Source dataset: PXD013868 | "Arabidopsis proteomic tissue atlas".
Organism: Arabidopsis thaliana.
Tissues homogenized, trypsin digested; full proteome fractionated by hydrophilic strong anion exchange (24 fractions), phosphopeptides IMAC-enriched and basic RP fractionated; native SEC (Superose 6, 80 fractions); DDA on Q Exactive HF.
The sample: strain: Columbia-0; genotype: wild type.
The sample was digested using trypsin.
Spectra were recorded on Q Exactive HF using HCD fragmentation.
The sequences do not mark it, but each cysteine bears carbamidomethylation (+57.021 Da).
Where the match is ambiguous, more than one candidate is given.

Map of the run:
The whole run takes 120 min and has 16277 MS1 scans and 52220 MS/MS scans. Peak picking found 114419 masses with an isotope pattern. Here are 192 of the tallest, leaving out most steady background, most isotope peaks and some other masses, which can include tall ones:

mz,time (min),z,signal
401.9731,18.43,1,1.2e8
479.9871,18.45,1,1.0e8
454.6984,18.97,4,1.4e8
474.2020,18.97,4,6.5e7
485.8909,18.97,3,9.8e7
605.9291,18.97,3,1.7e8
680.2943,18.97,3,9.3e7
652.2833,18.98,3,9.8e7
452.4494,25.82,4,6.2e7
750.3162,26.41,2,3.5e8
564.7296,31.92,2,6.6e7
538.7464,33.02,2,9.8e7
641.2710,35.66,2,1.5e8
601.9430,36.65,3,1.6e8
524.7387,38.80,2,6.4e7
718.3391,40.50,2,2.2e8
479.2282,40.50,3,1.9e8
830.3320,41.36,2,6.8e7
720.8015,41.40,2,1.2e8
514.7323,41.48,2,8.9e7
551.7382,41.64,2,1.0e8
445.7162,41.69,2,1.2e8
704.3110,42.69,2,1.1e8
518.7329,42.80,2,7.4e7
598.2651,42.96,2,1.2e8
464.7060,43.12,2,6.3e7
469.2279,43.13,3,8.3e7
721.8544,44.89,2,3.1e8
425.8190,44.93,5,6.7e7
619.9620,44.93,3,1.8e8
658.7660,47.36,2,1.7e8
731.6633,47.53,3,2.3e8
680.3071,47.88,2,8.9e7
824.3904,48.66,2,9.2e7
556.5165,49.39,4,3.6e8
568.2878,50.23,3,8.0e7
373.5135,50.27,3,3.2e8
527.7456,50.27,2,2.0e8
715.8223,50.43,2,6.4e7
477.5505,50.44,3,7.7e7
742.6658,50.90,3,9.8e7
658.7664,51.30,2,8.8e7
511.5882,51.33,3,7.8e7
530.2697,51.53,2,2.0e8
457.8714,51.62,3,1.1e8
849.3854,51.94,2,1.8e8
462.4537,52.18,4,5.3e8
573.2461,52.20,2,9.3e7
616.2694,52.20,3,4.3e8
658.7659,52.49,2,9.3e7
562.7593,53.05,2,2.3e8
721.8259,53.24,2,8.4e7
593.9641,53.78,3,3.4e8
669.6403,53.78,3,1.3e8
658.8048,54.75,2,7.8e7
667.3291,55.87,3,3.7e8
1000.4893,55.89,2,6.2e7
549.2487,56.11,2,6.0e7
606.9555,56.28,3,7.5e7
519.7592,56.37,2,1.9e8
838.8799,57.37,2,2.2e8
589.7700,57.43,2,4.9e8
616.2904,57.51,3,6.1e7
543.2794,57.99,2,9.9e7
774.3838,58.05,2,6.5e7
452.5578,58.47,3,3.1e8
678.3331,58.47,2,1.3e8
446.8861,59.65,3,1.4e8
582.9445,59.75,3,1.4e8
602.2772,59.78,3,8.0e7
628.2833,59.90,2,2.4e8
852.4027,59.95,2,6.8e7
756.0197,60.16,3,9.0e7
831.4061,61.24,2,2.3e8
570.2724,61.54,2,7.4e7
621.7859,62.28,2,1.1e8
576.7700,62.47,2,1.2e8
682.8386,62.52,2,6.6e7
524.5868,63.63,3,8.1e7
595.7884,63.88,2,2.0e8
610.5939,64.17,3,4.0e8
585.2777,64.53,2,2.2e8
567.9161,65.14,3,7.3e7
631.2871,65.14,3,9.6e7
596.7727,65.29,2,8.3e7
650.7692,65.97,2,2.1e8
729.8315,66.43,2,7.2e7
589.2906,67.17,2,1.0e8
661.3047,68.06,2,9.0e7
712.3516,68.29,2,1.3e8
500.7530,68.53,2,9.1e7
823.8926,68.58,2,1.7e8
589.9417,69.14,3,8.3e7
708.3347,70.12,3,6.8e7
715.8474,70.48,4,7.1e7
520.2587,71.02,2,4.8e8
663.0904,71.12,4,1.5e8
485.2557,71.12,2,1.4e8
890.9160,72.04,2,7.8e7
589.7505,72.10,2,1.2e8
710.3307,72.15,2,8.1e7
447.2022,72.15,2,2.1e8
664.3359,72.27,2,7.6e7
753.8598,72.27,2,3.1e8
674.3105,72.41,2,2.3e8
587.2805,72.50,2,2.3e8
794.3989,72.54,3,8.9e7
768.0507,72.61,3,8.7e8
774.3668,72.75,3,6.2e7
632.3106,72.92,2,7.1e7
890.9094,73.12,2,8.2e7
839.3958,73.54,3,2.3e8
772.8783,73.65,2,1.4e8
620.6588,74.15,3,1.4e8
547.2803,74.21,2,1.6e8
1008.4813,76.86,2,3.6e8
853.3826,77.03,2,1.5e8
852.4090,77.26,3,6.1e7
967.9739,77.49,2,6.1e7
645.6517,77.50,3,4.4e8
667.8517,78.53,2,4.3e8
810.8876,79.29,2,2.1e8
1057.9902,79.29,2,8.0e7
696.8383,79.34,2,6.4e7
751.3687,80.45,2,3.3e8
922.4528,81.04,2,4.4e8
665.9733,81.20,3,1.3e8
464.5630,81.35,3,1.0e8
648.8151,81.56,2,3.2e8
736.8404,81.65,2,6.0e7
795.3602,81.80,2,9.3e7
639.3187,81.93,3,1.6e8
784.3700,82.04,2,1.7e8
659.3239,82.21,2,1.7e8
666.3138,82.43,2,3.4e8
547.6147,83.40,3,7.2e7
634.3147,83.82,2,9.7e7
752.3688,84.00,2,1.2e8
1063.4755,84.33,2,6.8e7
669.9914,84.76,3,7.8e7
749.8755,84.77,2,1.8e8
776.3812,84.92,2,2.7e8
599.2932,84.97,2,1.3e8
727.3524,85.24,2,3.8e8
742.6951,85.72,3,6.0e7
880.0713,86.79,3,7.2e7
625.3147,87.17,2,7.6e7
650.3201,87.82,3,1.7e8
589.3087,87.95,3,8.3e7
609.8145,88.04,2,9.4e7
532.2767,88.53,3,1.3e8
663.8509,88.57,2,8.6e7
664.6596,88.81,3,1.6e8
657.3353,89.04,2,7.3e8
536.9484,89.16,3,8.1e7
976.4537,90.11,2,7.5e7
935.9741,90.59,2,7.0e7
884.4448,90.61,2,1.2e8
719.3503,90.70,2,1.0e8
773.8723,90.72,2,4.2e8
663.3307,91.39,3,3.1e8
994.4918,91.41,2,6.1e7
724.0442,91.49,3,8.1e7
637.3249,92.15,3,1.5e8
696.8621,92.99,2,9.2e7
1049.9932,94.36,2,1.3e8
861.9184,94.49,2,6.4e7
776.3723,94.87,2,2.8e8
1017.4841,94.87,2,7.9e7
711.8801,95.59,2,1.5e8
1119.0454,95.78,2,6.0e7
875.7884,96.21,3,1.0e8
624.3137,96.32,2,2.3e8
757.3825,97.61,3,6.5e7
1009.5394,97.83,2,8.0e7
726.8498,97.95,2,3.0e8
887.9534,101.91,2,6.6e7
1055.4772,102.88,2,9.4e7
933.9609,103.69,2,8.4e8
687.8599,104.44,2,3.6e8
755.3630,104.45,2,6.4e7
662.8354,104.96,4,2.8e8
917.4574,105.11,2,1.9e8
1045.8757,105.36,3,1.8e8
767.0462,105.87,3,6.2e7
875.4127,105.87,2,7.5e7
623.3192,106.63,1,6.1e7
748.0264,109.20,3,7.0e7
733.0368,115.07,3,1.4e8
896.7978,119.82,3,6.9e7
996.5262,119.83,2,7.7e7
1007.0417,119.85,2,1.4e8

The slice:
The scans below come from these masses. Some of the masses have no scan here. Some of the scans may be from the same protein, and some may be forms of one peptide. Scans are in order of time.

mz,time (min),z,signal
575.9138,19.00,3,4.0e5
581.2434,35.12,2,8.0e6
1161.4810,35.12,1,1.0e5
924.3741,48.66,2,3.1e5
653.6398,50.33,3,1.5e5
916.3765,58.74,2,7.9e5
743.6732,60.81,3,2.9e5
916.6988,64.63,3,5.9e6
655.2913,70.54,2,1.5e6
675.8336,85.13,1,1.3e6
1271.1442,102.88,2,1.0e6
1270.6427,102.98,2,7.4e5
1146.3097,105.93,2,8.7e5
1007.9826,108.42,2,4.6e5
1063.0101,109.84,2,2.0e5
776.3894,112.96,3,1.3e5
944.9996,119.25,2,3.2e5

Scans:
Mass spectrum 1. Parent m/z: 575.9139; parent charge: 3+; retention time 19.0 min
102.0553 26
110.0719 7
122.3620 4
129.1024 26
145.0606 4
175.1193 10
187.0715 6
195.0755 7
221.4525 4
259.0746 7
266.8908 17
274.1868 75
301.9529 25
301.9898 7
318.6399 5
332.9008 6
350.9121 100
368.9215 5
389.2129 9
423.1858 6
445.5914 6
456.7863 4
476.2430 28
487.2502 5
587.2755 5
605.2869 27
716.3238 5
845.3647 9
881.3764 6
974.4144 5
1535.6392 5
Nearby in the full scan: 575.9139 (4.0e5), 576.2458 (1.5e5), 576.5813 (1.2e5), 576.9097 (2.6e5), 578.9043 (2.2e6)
Suggested sequence: KKDDGDGEEM[+15.9949]ESDVR, probability 99%
Fragment matches:
* 274.19 = y2
* 476.24 = y4
* 605.29 = y5
* 102.06 = imm(E)
* 129.10 = b2++
* 175.12 = y1
* 389.21 = y3
* 845.36 = b8
* 423.19 = b8++
* 187.07 = int(GE)
* 881.38 = y7
* 716.32 = b7
* 587.28 = y5-H2O
* 974.41 = b9
* 487.25 = b4

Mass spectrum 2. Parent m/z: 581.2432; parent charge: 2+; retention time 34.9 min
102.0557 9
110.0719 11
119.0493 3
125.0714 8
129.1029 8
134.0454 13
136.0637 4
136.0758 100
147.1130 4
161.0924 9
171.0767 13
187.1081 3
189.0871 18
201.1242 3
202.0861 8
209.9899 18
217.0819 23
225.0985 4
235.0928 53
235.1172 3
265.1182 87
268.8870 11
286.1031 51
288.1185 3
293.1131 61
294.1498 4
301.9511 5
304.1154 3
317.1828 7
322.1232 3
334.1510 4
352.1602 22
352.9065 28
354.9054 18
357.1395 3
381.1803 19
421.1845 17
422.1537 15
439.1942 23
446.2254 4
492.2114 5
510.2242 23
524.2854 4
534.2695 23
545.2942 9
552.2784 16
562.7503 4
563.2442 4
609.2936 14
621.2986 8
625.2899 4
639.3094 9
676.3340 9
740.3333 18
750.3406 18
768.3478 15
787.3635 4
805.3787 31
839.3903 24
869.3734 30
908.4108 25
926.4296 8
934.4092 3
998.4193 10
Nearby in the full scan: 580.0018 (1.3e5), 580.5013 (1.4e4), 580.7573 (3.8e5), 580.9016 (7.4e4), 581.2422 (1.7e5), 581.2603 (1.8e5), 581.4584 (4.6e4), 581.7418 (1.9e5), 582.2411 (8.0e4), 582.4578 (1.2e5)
Suggested sequence: YEEMVESM[+15.9949]K, probability 99%
Fragment matches:
* 136.08 = imm(Y)
* 265.12 = a2
* 293.11 = b2
* 805.38 = y7-CH4SO
* 869.37 = y7
* 510.22 = y4
* 381.18 = y3
* 740.33 = y6
* 422.15 = b3
* 609.29 = y5
* 998.42 = y8
* 545.29 = y5-CH4SO
* 102.06 = imm(E)
* 676.33 = y6-CH4SO
* 129.10 = y1-H2O
* 317.18 = y3-CH4SO
* 492.21 = y4-H2O
* 446.23 = y4-CH4SO
* 147.11 = y1
* 294.15 = y2

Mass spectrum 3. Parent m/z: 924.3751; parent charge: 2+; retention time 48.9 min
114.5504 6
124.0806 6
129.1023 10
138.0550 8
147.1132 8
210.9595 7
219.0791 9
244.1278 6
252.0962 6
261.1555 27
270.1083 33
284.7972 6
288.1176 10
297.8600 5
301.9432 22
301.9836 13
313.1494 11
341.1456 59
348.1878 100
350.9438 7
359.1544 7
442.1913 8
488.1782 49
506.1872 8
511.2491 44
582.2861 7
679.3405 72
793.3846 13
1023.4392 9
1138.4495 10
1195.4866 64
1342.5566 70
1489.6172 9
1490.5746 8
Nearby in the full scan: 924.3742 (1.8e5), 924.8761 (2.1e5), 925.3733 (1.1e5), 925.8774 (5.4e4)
Suggested sequence: ESAAM[+15.9949]FGDDDNPAYSNK, probability 99%
Fragment matches:
* 348.19 = y3
* 679.34 = y6
* 1342.56 = y12
* 1195.49 = y11
* 341.15 = b4-H2O
* 488.18 = b5-H2O
* 511.25 = y4
* 270.11 = b3-H2O
* 261.16 = y2
* 793.38 = y7
* 129.10 = y1-H2O
* 288.12 = b3
* 1138.45 = y10
* 1023.44 = y9
* 219.08 = int(AM[+15.9949])
* 147.11 = y1
* 506.19 = b5
* 442.19 = b5-CH4SO
* 359.15 = b4
* 582.29 = y5
* 244.13 = y2-NH3

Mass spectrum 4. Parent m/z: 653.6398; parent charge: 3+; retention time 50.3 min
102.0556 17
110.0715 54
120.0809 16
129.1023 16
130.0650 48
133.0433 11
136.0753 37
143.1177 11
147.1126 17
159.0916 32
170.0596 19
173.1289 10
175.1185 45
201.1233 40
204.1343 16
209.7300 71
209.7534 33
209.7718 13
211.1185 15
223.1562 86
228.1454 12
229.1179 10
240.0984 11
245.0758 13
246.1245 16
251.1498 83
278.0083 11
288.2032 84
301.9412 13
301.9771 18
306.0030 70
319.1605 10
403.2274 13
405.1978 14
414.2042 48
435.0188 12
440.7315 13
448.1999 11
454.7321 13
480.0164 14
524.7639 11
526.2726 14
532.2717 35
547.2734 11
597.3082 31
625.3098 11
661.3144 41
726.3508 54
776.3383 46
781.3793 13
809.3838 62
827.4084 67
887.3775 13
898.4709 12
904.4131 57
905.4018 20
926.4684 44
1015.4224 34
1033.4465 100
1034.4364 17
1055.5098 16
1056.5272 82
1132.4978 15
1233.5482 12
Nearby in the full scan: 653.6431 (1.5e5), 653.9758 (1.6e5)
Suggested sequence: ARPSNAETVEQDEEDLR, probability 99%
Fragment matches:
* 1033.45 = y8
* 288.20 = y2
* 827.41 = b8
* 809.38 = b8-H2O
* 726.35 = b7
* 414.20 = b8++
* 776.34 = y6
* 175.12 = y1
* 926.47 = b9
* 661.31 = y5
* 201.12 = int(TV)
* 532.27 = y4
* 1015.42 = y8-H2O
* 597.31 = b6
* 102.06 = imm(E)
* 1055.51 = b10
* 211.12 = b2-NH3
* 1132.50 = y9
* 405.20 = b8-H2O++
* 526.27 = b5
* 887.38 = y7-NH3
* 454.73 = b9-H2O++
* 403.23 = y3
* 245.08 = int(DE)
* 898.47 = a9
* 228.15 = b2
* 1233.55 = y10
* 229.12 = int(VE)
* 173.13 = int(TV-CO)

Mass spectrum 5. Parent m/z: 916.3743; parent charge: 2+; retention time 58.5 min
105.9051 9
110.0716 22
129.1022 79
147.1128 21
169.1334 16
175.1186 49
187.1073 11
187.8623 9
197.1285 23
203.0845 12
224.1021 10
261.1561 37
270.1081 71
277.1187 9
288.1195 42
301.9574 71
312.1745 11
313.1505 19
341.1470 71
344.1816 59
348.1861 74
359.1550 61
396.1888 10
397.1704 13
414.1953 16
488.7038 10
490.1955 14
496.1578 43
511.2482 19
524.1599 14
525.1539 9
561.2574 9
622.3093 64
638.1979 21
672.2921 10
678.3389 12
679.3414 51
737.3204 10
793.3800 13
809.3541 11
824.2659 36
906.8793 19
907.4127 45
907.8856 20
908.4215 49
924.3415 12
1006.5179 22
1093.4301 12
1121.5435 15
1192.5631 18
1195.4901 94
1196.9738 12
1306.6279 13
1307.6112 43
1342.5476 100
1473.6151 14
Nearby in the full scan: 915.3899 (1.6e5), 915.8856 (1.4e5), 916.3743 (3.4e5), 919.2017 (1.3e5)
Relative to scan 3, this peptide measures about 16.00 Da lighter. The peaks in common include that scan's y1, y2, y3, y4, y6, y7, y11 and y12. Moved by the same mass: scan 3's b5 to 490.20.
Suggested sequence: ESAAMFGDDDNPAYSNK, probability 99%
Fragment matches:
* 1342.55 = y12
* 1195.49 = y11
* 129.10 = y1-H2O
* 348.19 = y3
* 270.11 = b3-H2O
* 341.15 = b4-H2O
* 359.16 = b4
* 679.34 = y6
* 908.42 = y8
* 288.12 = b3
* 261.16 = y2
* 147.11 = y1
* 511.25 = y4
* 490.20 = b5
* 1473.62 = y13
* 793.38 = y7
* 203.08 = int(AM)
* 924.34 = b9

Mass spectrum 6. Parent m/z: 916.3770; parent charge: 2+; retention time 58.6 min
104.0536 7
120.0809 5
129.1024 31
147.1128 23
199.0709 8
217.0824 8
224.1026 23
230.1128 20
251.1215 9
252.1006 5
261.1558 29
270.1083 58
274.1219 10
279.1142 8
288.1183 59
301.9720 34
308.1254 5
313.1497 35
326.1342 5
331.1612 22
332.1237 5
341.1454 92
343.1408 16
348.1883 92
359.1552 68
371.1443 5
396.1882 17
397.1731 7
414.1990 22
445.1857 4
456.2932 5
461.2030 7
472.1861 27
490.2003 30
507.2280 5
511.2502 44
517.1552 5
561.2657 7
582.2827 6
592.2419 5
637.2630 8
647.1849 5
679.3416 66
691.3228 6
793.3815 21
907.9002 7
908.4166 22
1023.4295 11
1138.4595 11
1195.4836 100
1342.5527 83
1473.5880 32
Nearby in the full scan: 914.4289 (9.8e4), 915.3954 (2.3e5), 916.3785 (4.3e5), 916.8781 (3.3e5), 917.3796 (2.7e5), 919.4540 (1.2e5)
The same precursor as scan 5 and at about the same time. Shared peaks include that scan's y3, y4, y6, y7, y8, y11, y12 and y13.
Suggested sequence: ESAAMFGDDDNPAYSNK, probability 99%
Fragment matches:
* 1195.48 = y11
* 341.15 = b4-H2O
* 348.19 = y3
* 1342.55 = y12
* 359.16 = b4
* 679.34 = y6
* 288.12 = b3
* 270.11 = b3-H2O
* 511.25 = y4
* 1473.59 = y13
* 129.10 = y1-H2O
* 490.20 = b5
* 261.16 = y2
* 472.19 = b5-H2O
* 147.11 = y1
* 331.16 = y3-NH3
* 908.42 = y8
* 793.38 = y7
* 230.11 = int(SAA)
* 1138.46 = y10
* 1023.43 = y9
* 274.12 = int(AAM)
* 251.12 = int(MF-CO)
* 199.07 = b2-H2O
* 637.26 = b6
* 279.11 = int(MF)
* 217.08 = b2
* 104.05 = imm(M)
* 582.28 = y5
* 120.08 = imm(F)

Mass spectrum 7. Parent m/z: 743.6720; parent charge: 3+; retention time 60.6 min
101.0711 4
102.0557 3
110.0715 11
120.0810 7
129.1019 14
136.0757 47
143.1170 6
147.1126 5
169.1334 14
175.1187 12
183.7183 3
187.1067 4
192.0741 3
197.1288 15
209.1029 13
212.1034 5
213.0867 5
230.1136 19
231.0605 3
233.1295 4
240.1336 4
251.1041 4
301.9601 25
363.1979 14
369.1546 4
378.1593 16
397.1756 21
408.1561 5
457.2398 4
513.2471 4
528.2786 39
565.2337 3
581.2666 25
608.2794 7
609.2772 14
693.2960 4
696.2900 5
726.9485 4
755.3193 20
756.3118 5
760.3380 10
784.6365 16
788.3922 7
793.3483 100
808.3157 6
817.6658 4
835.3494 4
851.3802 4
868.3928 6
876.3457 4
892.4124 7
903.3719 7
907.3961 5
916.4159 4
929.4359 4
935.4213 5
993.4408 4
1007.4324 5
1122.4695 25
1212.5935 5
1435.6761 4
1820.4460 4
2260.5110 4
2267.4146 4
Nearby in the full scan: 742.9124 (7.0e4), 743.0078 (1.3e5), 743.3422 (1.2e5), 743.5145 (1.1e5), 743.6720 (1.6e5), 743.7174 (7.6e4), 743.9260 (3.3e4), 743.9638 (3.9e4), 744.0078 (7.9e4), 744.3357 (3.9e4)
Suggested sequence: KQEAAPYM[+15.9949]GIDDVPDYNER with an M+2 precursor, probability 99%
Fragment matches:
* 793.35 = y6
* 136.08 = imm(Y)
* 528.28 = b5
* 1122.47 = y9
* 581.27 = y4
* 397.18 = y6++
* 197.13 = int(VP)
* 169.13 = int(VP-CO)
* 609.28 = y10-H2O++
* 175.12 = y1
* 788.39 = b7
* 120.08 = b2-H2O++
* 892.41 = y7
* 935.42 = b8
* 696.29 = y5
* 408.16 = int(PYM[+15.9949])
* 1007.43 = y8
* 213.09 = int(PD)
* 457.24 = b4
* 240.13 = b2-NH3
* 101.07 = imm(Q)
* 102.06 = imm(E)
* 231.06 = int(DD)

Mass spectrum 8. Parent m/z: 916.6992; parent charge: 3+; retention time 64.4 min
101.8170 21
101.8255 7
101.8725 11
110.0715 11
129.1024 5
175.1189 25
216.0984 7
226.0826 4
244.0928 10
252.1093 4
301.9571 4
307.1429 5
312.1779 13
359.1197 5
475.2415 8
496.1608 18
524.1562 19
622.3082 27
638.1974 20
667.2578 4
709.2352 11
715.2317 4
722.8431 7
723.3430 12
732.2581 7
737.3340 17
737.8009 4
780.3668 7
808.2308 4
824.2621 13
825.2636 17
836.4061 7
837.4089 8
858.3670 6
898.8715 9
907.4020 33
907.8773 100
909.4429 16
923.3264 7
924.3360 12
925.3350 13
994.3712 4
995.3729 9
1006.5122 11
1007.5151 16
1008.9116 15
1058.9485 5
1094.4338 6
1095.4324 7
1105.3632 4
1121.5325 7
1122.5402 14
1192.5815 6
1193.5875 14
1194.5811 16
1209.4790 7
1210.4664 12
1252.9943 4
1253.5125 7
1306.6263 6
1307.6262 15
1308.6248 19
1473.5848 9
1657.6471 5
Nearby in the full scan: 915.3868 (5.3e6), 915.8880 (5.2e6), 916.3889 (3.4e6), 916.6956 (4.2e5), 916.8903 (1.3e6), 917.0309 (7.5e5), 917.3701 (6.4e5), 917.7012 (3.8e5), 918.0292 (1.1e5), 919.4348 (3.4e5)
Suggested sequence: NEDCNVWDNKPGTLCYDCEACK, probability 90%
Fragment matches:
* 1008.91 = y16++
* 244.09 = b2
* 1473.58 = y12
* 216.10 = a2
* 732.26 = b6
* 858.37 = y14++
* 359.12 = b3
* 129.10 = y1-H2O
* 307.14 = y2
* 1252.99 = y20++
* 667.26 = y5
* 226.08 = b2-H2O
* 715.23 = b6-NH3
* 1105.36 = y8

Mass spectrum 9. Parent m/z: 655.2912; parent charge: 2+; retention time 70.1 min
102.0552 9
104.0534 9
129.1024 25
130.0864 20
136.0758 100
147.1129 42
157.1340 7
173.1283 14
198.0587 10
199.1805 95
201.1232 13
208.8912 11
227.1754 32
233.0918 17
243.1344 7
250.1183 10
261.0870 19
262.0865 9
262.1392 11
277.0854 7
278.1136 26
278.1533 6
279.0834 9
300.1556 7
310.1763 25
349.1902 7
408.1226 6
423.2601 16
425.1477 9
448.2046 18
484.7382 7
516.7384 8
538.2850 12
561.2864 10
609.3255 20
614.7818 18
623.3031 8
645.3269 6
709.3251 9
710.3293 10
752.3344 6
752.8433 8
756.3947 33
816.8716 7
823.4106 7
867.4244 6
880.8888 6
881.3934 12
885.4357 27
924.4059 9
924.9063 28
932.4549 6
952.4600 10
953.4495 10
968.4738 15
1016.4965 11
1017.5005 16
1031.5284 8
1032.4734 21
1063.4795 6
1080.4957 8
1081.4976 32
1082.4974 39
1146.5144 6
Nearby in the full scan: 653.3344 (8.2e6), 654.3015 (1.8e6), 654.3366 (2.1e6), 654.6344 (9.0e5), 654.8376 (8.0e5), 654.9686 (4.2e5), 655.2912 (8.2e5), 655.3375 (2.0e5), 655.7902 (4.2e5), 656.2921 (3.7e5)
Suggested sequence: YNM[+15.9949]EFADLYK, probability 99%
Fragment matches:
* 136.08 = imm(Y)
* 147.11 = y1
* 756.39 = y6
* 885.44 = y7
* 278.11 = b2
* 129.10 = y1-H2O
* 310.18 = y2
* 1032.47 = y8
* 609.33 = y5
* 130.09 = y1-NH3
* 261.09 = b2-NH3
* 423.26 = y3
* 968.47 = y8-CH4SO
* 538.29 = y4
* 250.12 = a2
* 102.06 = imm(E)
* 104.05 = imm(M)
* 425.15 = b3
* 516.74 = y8++
* 300.16 = int(ADL)
* 484.74 = y8-CH4SO++
* 1146.51 = y9
* 408.12 = b3-NH3
* 867.42 = y7-H2O

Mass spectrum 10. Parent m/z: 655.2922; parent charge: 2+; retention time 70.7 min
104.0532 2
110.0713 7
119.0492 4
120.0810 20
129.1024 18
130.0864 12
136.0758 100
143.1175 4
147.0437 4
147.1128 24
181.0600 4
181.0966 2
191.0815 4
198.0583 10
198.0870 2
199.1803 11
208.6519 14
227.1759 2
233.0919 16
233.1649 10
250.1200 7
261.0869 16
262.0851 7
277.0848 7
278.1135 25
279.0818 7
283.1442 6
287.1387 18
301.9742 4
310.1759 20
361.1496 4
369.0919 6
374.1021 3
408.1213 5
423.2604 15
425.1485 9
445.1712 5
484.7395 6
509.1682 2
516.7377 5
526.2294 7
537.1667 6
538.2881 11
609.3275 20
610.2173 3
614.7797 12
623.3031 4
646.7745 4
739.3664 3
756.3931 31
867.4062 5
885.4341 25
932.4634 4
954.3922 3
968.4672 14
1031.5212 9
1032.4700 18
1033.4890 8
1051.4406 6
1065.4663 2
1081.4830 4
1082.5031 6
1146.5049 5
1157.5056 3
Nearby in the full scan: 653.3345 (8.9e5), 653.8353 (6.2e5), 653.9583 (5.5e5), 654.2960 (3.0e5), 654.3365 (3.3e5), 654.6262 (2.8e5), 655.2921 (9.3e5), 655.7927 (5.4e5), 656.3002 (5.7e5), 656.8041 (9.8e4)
Same precursor as scan 9. The peaks in common include scan 9's y3, y4, y5, y6, y7, y8, y8++ and y9.
Suggested sequence: YNM[+15.9949]EFADLYK, probability 99%
Fragment matches:
* 136.08 = imm(Y)
* 756.39 = y6
* 278.11 = b2
* 885.43 = y7
* 147.11 = y1
* 310.18 = y2
* 609.33 = y5
* 120.08 = imm(F)
* 1032.47 = y8
* 129.10 = y1-H2O
* 261.09 = b2-NH3
* 423.26 = y3
* 968.47 = y8-CH4SO
* 130.09 = y1-NH3
* 538.29 = y4
* 425.15 = b3
* 262.09 = int(NM[+15.9949])
* 277.08 = int(M[+15.9949]E)
* 250.12 = a2
* 484.74 = y8-CH4SO++
* 537.17 = b4-NH3
* 1146.50 = y9
* 408.12 = b3-NH3
* 516.74 = y8++
* 361.15 = b3-CH4SO
* 646.77 = p-NH3++
* 739.37 = y6-NH3
* 104.05 = imm(M)

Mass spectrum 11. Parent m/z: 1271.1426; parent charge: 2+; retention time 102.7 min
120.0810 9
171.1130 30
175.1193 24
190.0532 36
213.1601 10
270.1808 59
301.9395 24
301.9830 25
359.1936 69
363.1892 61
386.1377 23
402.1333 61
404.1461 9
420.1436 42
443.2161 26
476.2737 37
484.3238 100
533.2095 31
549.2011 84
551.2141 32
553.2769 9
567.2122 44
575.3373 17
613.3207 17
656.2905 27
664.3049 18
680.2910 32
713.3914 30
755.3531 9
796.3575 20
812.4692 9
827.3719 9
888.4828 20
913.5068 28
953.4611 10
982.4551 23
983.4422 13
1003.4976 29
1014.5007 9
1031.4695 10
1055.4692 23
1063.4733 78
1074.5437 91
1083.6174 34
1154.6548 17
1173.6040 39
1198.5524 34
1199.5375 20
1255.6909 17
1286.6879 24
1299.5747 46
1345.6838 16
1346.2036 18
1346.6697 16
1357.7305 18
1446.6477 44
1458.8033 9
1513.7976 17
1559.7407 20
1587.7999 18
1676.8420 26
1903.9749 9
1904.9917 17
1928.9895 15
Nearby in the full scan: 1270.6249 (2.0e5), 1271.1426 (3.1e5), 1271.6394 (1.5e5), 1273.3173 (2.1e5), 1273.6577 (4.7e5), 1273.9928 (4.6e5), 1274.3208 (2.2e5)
Suggested sequence: AVVLDDPNEETALVADANQVISEK with an M+1 precursor, probability 99%
Fragment matches:
* 1074.54 = y10
* 363.19 = y3
* 270.18 = b3
* 1173.60 = y11
* 476.27 = y4
* 171.11 = b2
* 1003.50 = y9
* 443.22 = int(VLDD)
* 1286.69 = y12
* 888.48 = y8
* 1357.73 = y13
* 1587.80 = y15
* 613.32 = b6
* 575.34 = y5
* 953.46 = b9
* 1458.80 = y14

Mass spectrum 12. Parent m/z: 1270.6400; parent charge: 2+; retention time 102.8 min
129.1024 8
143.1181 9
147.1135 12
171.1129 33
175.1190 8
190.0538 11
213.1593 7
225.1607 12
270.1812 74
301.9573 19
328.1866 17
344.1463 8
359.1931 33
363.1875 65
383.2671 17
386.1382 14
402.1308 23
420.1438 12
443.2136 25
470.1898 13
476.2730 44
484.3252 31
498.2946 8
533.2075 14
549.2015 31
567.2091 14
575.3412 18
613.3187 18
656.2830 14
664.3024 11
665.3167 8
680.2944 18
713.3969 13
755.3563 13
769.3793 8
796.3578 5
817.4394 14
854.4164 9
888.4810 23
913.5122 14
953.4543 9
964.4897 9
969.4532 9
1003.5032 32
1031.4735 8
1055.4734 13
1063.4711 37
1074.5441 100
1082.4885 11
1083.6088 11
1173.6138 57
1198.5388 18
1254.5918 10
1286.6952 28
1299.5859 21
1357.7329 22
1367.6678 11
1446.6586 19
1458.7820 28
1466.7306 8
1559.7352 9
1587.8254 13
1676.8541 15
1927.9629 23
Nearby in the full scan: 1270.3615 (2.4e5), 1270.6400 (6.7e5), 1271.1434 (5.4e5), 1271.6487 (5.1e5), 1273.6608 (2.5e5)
Suggested sequence: AVVLDDPNEETALVADANQVISEK, probability 99%
Fragment matches:
* 1074.54 = y10
* 270.18 = b3
* 363.19 = y3
* 1173.61 = y11
* 476.27 = y4
* 171.11 = b2
* 1003.50 = y9
* 1458.78 = y14
* 1286.70 = y12
* 443.21 = int(VLDD)
* 888.48 = y8
* 1927.96 = y18
* 1357.73 = y13
* 613.32 = b6
* 575.34 = y5
* 328.19 = int(VLD)
* 383.27 = b4
* 817.44 = y7
* 470.19 = int(PNEE)
* 1587.83 = y15
* 147.11 = y1
* 1367.67 = b13
* 1082.49 = b10
* 1254.59 = b12
* 964.49 = y18++
* 143.12 = a2
* 953.45 = b9
* 1466.73 = b14
* 498.29 = b5
* 344.15 = int(LDD)
* 129.10 = y1-H2O
* 213.16 = int(VL)

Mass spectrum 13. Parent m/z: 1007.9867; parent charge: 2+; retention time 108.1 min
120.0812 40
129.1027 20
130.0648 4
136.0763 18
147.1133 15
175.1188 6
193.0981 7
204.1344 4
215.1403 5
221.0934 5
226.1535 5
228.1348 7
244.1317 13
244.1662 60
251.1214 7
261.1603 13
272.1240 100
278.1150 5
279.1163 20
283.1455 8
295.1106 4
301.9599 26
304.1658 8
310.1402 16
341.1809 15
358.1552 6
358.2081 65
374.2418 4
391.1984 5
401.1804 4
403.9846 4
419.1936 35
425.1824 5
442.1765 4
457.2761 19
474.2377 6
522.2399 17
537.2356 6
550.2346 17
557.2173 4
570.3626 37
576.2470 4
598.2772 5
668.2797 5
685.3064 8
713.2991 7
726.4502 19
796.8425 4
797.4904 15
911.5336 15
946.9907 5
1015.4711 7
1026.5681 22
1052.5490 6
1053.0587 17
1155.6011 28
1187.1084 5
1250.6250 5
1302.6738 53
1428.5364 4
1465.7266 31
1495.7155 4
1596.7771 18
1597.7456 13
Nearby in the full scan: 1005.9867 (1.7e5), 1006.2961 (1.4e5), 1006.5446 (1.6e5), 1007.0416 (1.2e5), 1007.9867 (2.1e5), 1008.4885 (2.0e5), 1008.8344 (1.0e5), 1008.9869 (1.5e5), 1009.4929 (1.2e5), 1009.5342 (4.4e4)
Suggested sequence: DGVFMYFEDNAGVIVNPK, probability 99%
Fragment matches:
* 272.12 = b3
* 358.21 = y3
* 244.17 = y2
* 1302.67 = y12
* 120.08 = imm(F)
* 570.36 = y5
* 419.19 = b4
* 1465.73 = y13
* 1155.60 = y11
* 1026.57 = y10
* 279.12 = int(FM)
* 129.10 = y1-H2O
* 457.28 = y4
* 726.45 = y7
* 1596.78 = y14
* 136.08 = imm(Y)
* 550.23 = b5
* 522.24 = a5
* 147.11 = y1
* 911.53 = y9
* 341.18 = y3-NH3
* 797.49 = y8
* 244.13 = a3
* 685.31 = a6
* 304.17 = int(GVF)
* 713.30 = b6
* 251.12 = int(FM-CO)
* 228.13 = int(AGV)
* 391.20 = a4
* 226.15 = y2-H2O
* 401.18 = b4-H2O
* 295.11 = int(MY)

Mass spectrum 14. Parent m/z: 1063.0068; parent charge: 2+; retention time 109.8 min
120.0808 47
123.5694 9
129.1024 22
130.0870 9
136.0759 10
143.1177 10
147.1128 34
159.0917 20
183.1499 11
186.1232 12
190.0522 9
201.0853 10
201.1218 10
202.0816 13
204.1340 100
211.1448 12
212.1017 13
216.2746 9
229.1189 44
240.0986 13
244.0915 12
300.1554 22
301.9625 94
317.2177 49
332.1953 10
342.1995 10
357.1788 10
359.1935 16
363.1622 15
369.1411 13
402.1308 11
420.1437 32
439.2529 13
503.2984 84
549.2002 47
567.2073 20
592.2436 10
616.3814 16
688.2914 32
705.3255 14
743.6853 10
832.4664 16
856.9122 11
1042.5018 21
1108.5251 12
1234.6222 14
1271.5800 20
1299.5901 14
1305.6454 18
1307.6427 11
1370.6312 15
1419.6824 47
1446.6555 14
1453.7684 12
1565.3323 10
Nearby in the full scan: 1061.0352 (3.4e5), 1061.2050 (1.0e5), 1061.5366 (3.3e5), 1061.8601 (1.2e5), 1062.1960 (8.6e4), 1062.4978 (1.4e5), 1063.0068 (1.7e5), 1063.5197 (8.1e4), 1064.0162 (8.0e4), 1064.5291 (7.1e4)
Suggested sequence: AGDFSNLNAECLTDIWIGK with an M+1 precursor, probability 99%
Fragment matches:
* 204.13 = y2
* 503.30 = y4
* 317.22 = y3
* 1419.68 = y12
* 120.08 = imm(F)
* 229.12 = int(DI)
* 147.11 = y1
* 688.29 = b7-NH3
* 129.10 = y1-H2O
* 159.09 = imm(W)
* 1305.65 = y11
* 616.38 = y5
* 832.47 = y7
* 1234.62 = y10
* 705.33 = b7
* 202.08 = int(SN)
* 186.12 = y2-H2O
* 244.09 = b3
* 201.12 = int(DI-CO)
* 592.24 = b6
* 201.09 = int(AE)
* 130.09 = y1-NH3

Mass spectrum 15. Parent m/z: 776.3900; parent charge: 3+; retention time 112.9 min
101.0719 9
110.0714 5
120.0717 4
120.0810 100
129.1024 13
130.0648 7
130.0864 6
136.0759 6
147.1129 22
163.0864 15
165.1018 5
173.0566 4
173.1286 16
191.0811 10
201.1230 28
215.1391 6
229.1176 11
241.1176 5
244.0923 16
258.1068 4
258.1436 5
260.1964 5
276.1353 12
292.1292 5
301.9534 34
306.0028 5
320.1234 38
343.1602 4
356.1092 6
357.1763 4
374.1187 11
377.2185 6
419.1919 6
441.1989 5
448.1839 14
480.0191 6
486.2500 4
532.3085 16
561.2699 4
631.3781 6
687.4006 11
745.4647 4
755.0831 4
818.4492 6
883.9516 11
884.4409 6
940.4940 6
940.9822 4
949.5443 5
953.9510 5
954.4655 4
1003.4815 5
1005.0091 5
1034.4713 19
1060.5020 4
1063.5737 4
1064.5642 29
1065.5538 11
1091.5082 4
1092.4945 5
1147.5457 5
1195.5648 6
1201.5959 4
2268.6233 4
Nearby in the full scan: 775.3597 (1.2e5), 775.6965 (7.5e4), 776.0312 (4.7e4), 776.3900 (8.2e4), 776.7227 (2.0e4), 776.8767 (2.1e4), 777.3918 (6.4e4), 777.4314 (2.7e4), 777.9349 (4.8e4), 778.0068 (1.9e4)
Suggested sequence: [+43.0058]-FQELESLVHHPIDYACVVK, probability 40%
Fragment matches:
* 120.08 = imm(F)
* 1064.56 = y9
* 147.11 = y1
* 173.13 = y3++
* 163.09 = a1
* 448.18 = b3
* 129.10 = y1-H2O
* 883.95 = y15++
* 191.08 = b1
* 101.07 = imm(Q)
* 136.08 = imm(Y)
* 130.09 = y1-NH3
* 419.19 = y7-NH3++
* 940.49 = y16++
* 110.07 = imm(H)
* 1005.01 = y17++
* 1201.60 = y10
* 561.27 = b4

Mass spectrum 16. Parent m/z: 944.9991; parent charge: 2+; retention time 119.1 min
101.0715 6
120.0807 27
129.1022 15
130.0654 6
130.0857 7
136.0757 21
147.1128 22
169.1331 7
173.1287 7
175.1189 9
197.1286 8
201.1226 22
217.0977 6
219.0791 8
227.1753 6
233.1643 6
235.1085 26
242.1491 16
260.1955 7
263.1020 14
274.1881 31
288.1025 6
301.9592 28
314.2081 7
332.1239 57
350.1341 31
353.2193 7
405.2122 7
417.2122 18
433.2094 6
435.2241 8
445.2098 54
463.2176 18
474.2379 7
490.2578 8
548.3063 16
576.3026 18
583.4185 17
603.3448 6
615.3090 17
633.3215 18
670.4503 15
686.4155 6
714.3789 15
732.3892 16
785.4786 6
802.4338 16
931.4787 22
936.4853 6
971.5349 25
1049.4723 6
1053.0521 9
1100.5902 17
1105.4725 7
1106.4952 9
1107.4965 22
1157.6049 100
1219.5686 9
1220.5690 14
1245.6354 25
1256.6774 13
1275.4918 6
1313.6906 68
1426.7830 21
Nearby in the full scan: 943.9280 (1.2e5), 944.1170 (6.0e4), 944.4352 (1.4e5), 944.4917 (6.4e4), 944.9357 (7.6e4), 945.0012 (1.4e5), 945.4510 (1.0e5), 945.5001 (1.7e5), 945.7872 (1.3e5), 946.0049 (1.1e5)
Suggested sequence: N[+0.9840]FSLLGVGEGEDSPLLLK, probability 99%
Fragment matches:
* 1157.60 = y11
* 1313.69 = y13
* 332.12 = b3-H2O
* 445.21 = b4-H2O
* 350.13 = b3
* 120.08 = imm(F)
* 235.11 = a2
* 971.53 = y9
* 147.11 = y1
* 201.12 = int(SL)
* 1426.78 = y14
* 576.30 = b5
* 633.32 = b6
* 463.22 = b4
* 583.42 = y5
* 1100.59 = y10
* 615.31 = b6-H2O
* 732.39 = b7
* 548.31 = a5
* 714.38 = b7-H2O
* 129.10 = y1-H2O
* 670.45 = y6
* 263.10 = b2
* 1256.68 = y12
* 1219.57 = b12
* 435.22 = a4
* 260.20 = y2
* 173.13 = int(SL-CO)
* 314.21 = int(SLL)
* 130.09 = y1-NH3
* 936.49 = p-NH3++
* 785.48 = y7
* 227.18 = int(LL)

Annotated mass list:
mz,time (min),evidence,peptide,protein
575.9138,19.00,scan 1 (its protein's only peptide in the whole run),KKDDGDGEEM[+15.9949]ESDVR,hypothetical protein (A0A7G2EWL1) (rests on one peptide)
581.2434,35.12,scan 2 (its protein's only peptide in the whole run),YEEMVESM[+15.9949]K,phosphoenolpyruvate carboxylase (A0A7G2EJX0) (rests on one peptide)
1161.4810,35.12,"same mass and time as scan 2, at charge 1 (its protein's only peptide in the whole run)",YEEMVESM[+15.9949]K,phosphoenolpyruvate carboxylase (A0A7G2EJX0) (rests on one peptide)
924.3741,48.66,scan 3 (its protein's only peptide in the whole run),ESAAM[+15.9949]FGDDDNPAYSNK,EXO84C (rests on one peptide)
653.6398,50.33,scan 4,ARPSNAETVEQDEEDLR,ABCG31
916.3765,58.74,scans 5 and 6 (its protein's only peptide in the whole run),ESAAMFGDDDNPAYSNK,EXO84C (rests on one peptide)
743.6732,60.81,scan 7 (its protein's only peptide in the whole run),KQEAAPYM[+15.9949]GIDDVPDYNER with an M+2 precursor,At4g26450 (rests on one peptide)
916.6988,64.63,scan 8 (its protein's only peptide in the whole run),NEDCNVWDNKPGTLCYDCEACK,TET7 (rests on one peptide)
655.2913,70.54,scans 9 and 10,YNM[+15.9949]EFADLYK,ABCG31
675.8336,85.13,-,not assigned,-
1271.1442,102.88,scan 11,AVVLDDPNEETALVADANQVISEK with an M+1 precursor,ABCG31
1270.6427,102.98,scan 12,AVVLDDPNEETALVADANQVISEK,ABCG31
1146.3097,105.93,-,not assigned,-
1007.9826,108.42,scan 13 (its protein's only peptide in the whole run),DGVFMYFEDNAGVIVNPK,RPL23A (rests on one peptide)
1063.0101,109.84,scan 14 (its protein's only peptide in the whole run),AGDFSNLNAECLTDIWIGK with an M+1 precursor,Transmembrane protein (F4KDI6) (rests on one peptide)
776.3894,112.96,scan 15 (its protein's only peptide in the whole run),[+43.0058]-FQELESLVHHPIDYACVVK (only a guess),"PRP31, if the peptide is right (rests on one peptide)"
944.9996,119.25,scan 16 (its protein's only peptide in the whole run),N[+0.9840]FSLLGVGEGEDSPLLLK,hypothetical protein (A0A7G2F559) (rests on one peptide)

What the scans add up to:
- Scans 4, 9, 10, 11 and 12: 3 peptides of ABC transporter G family member 31 (ABCG31, Q7PC88). These scans cover residues 23-39, 791-814 and 1105-1114 of its 1426 residues.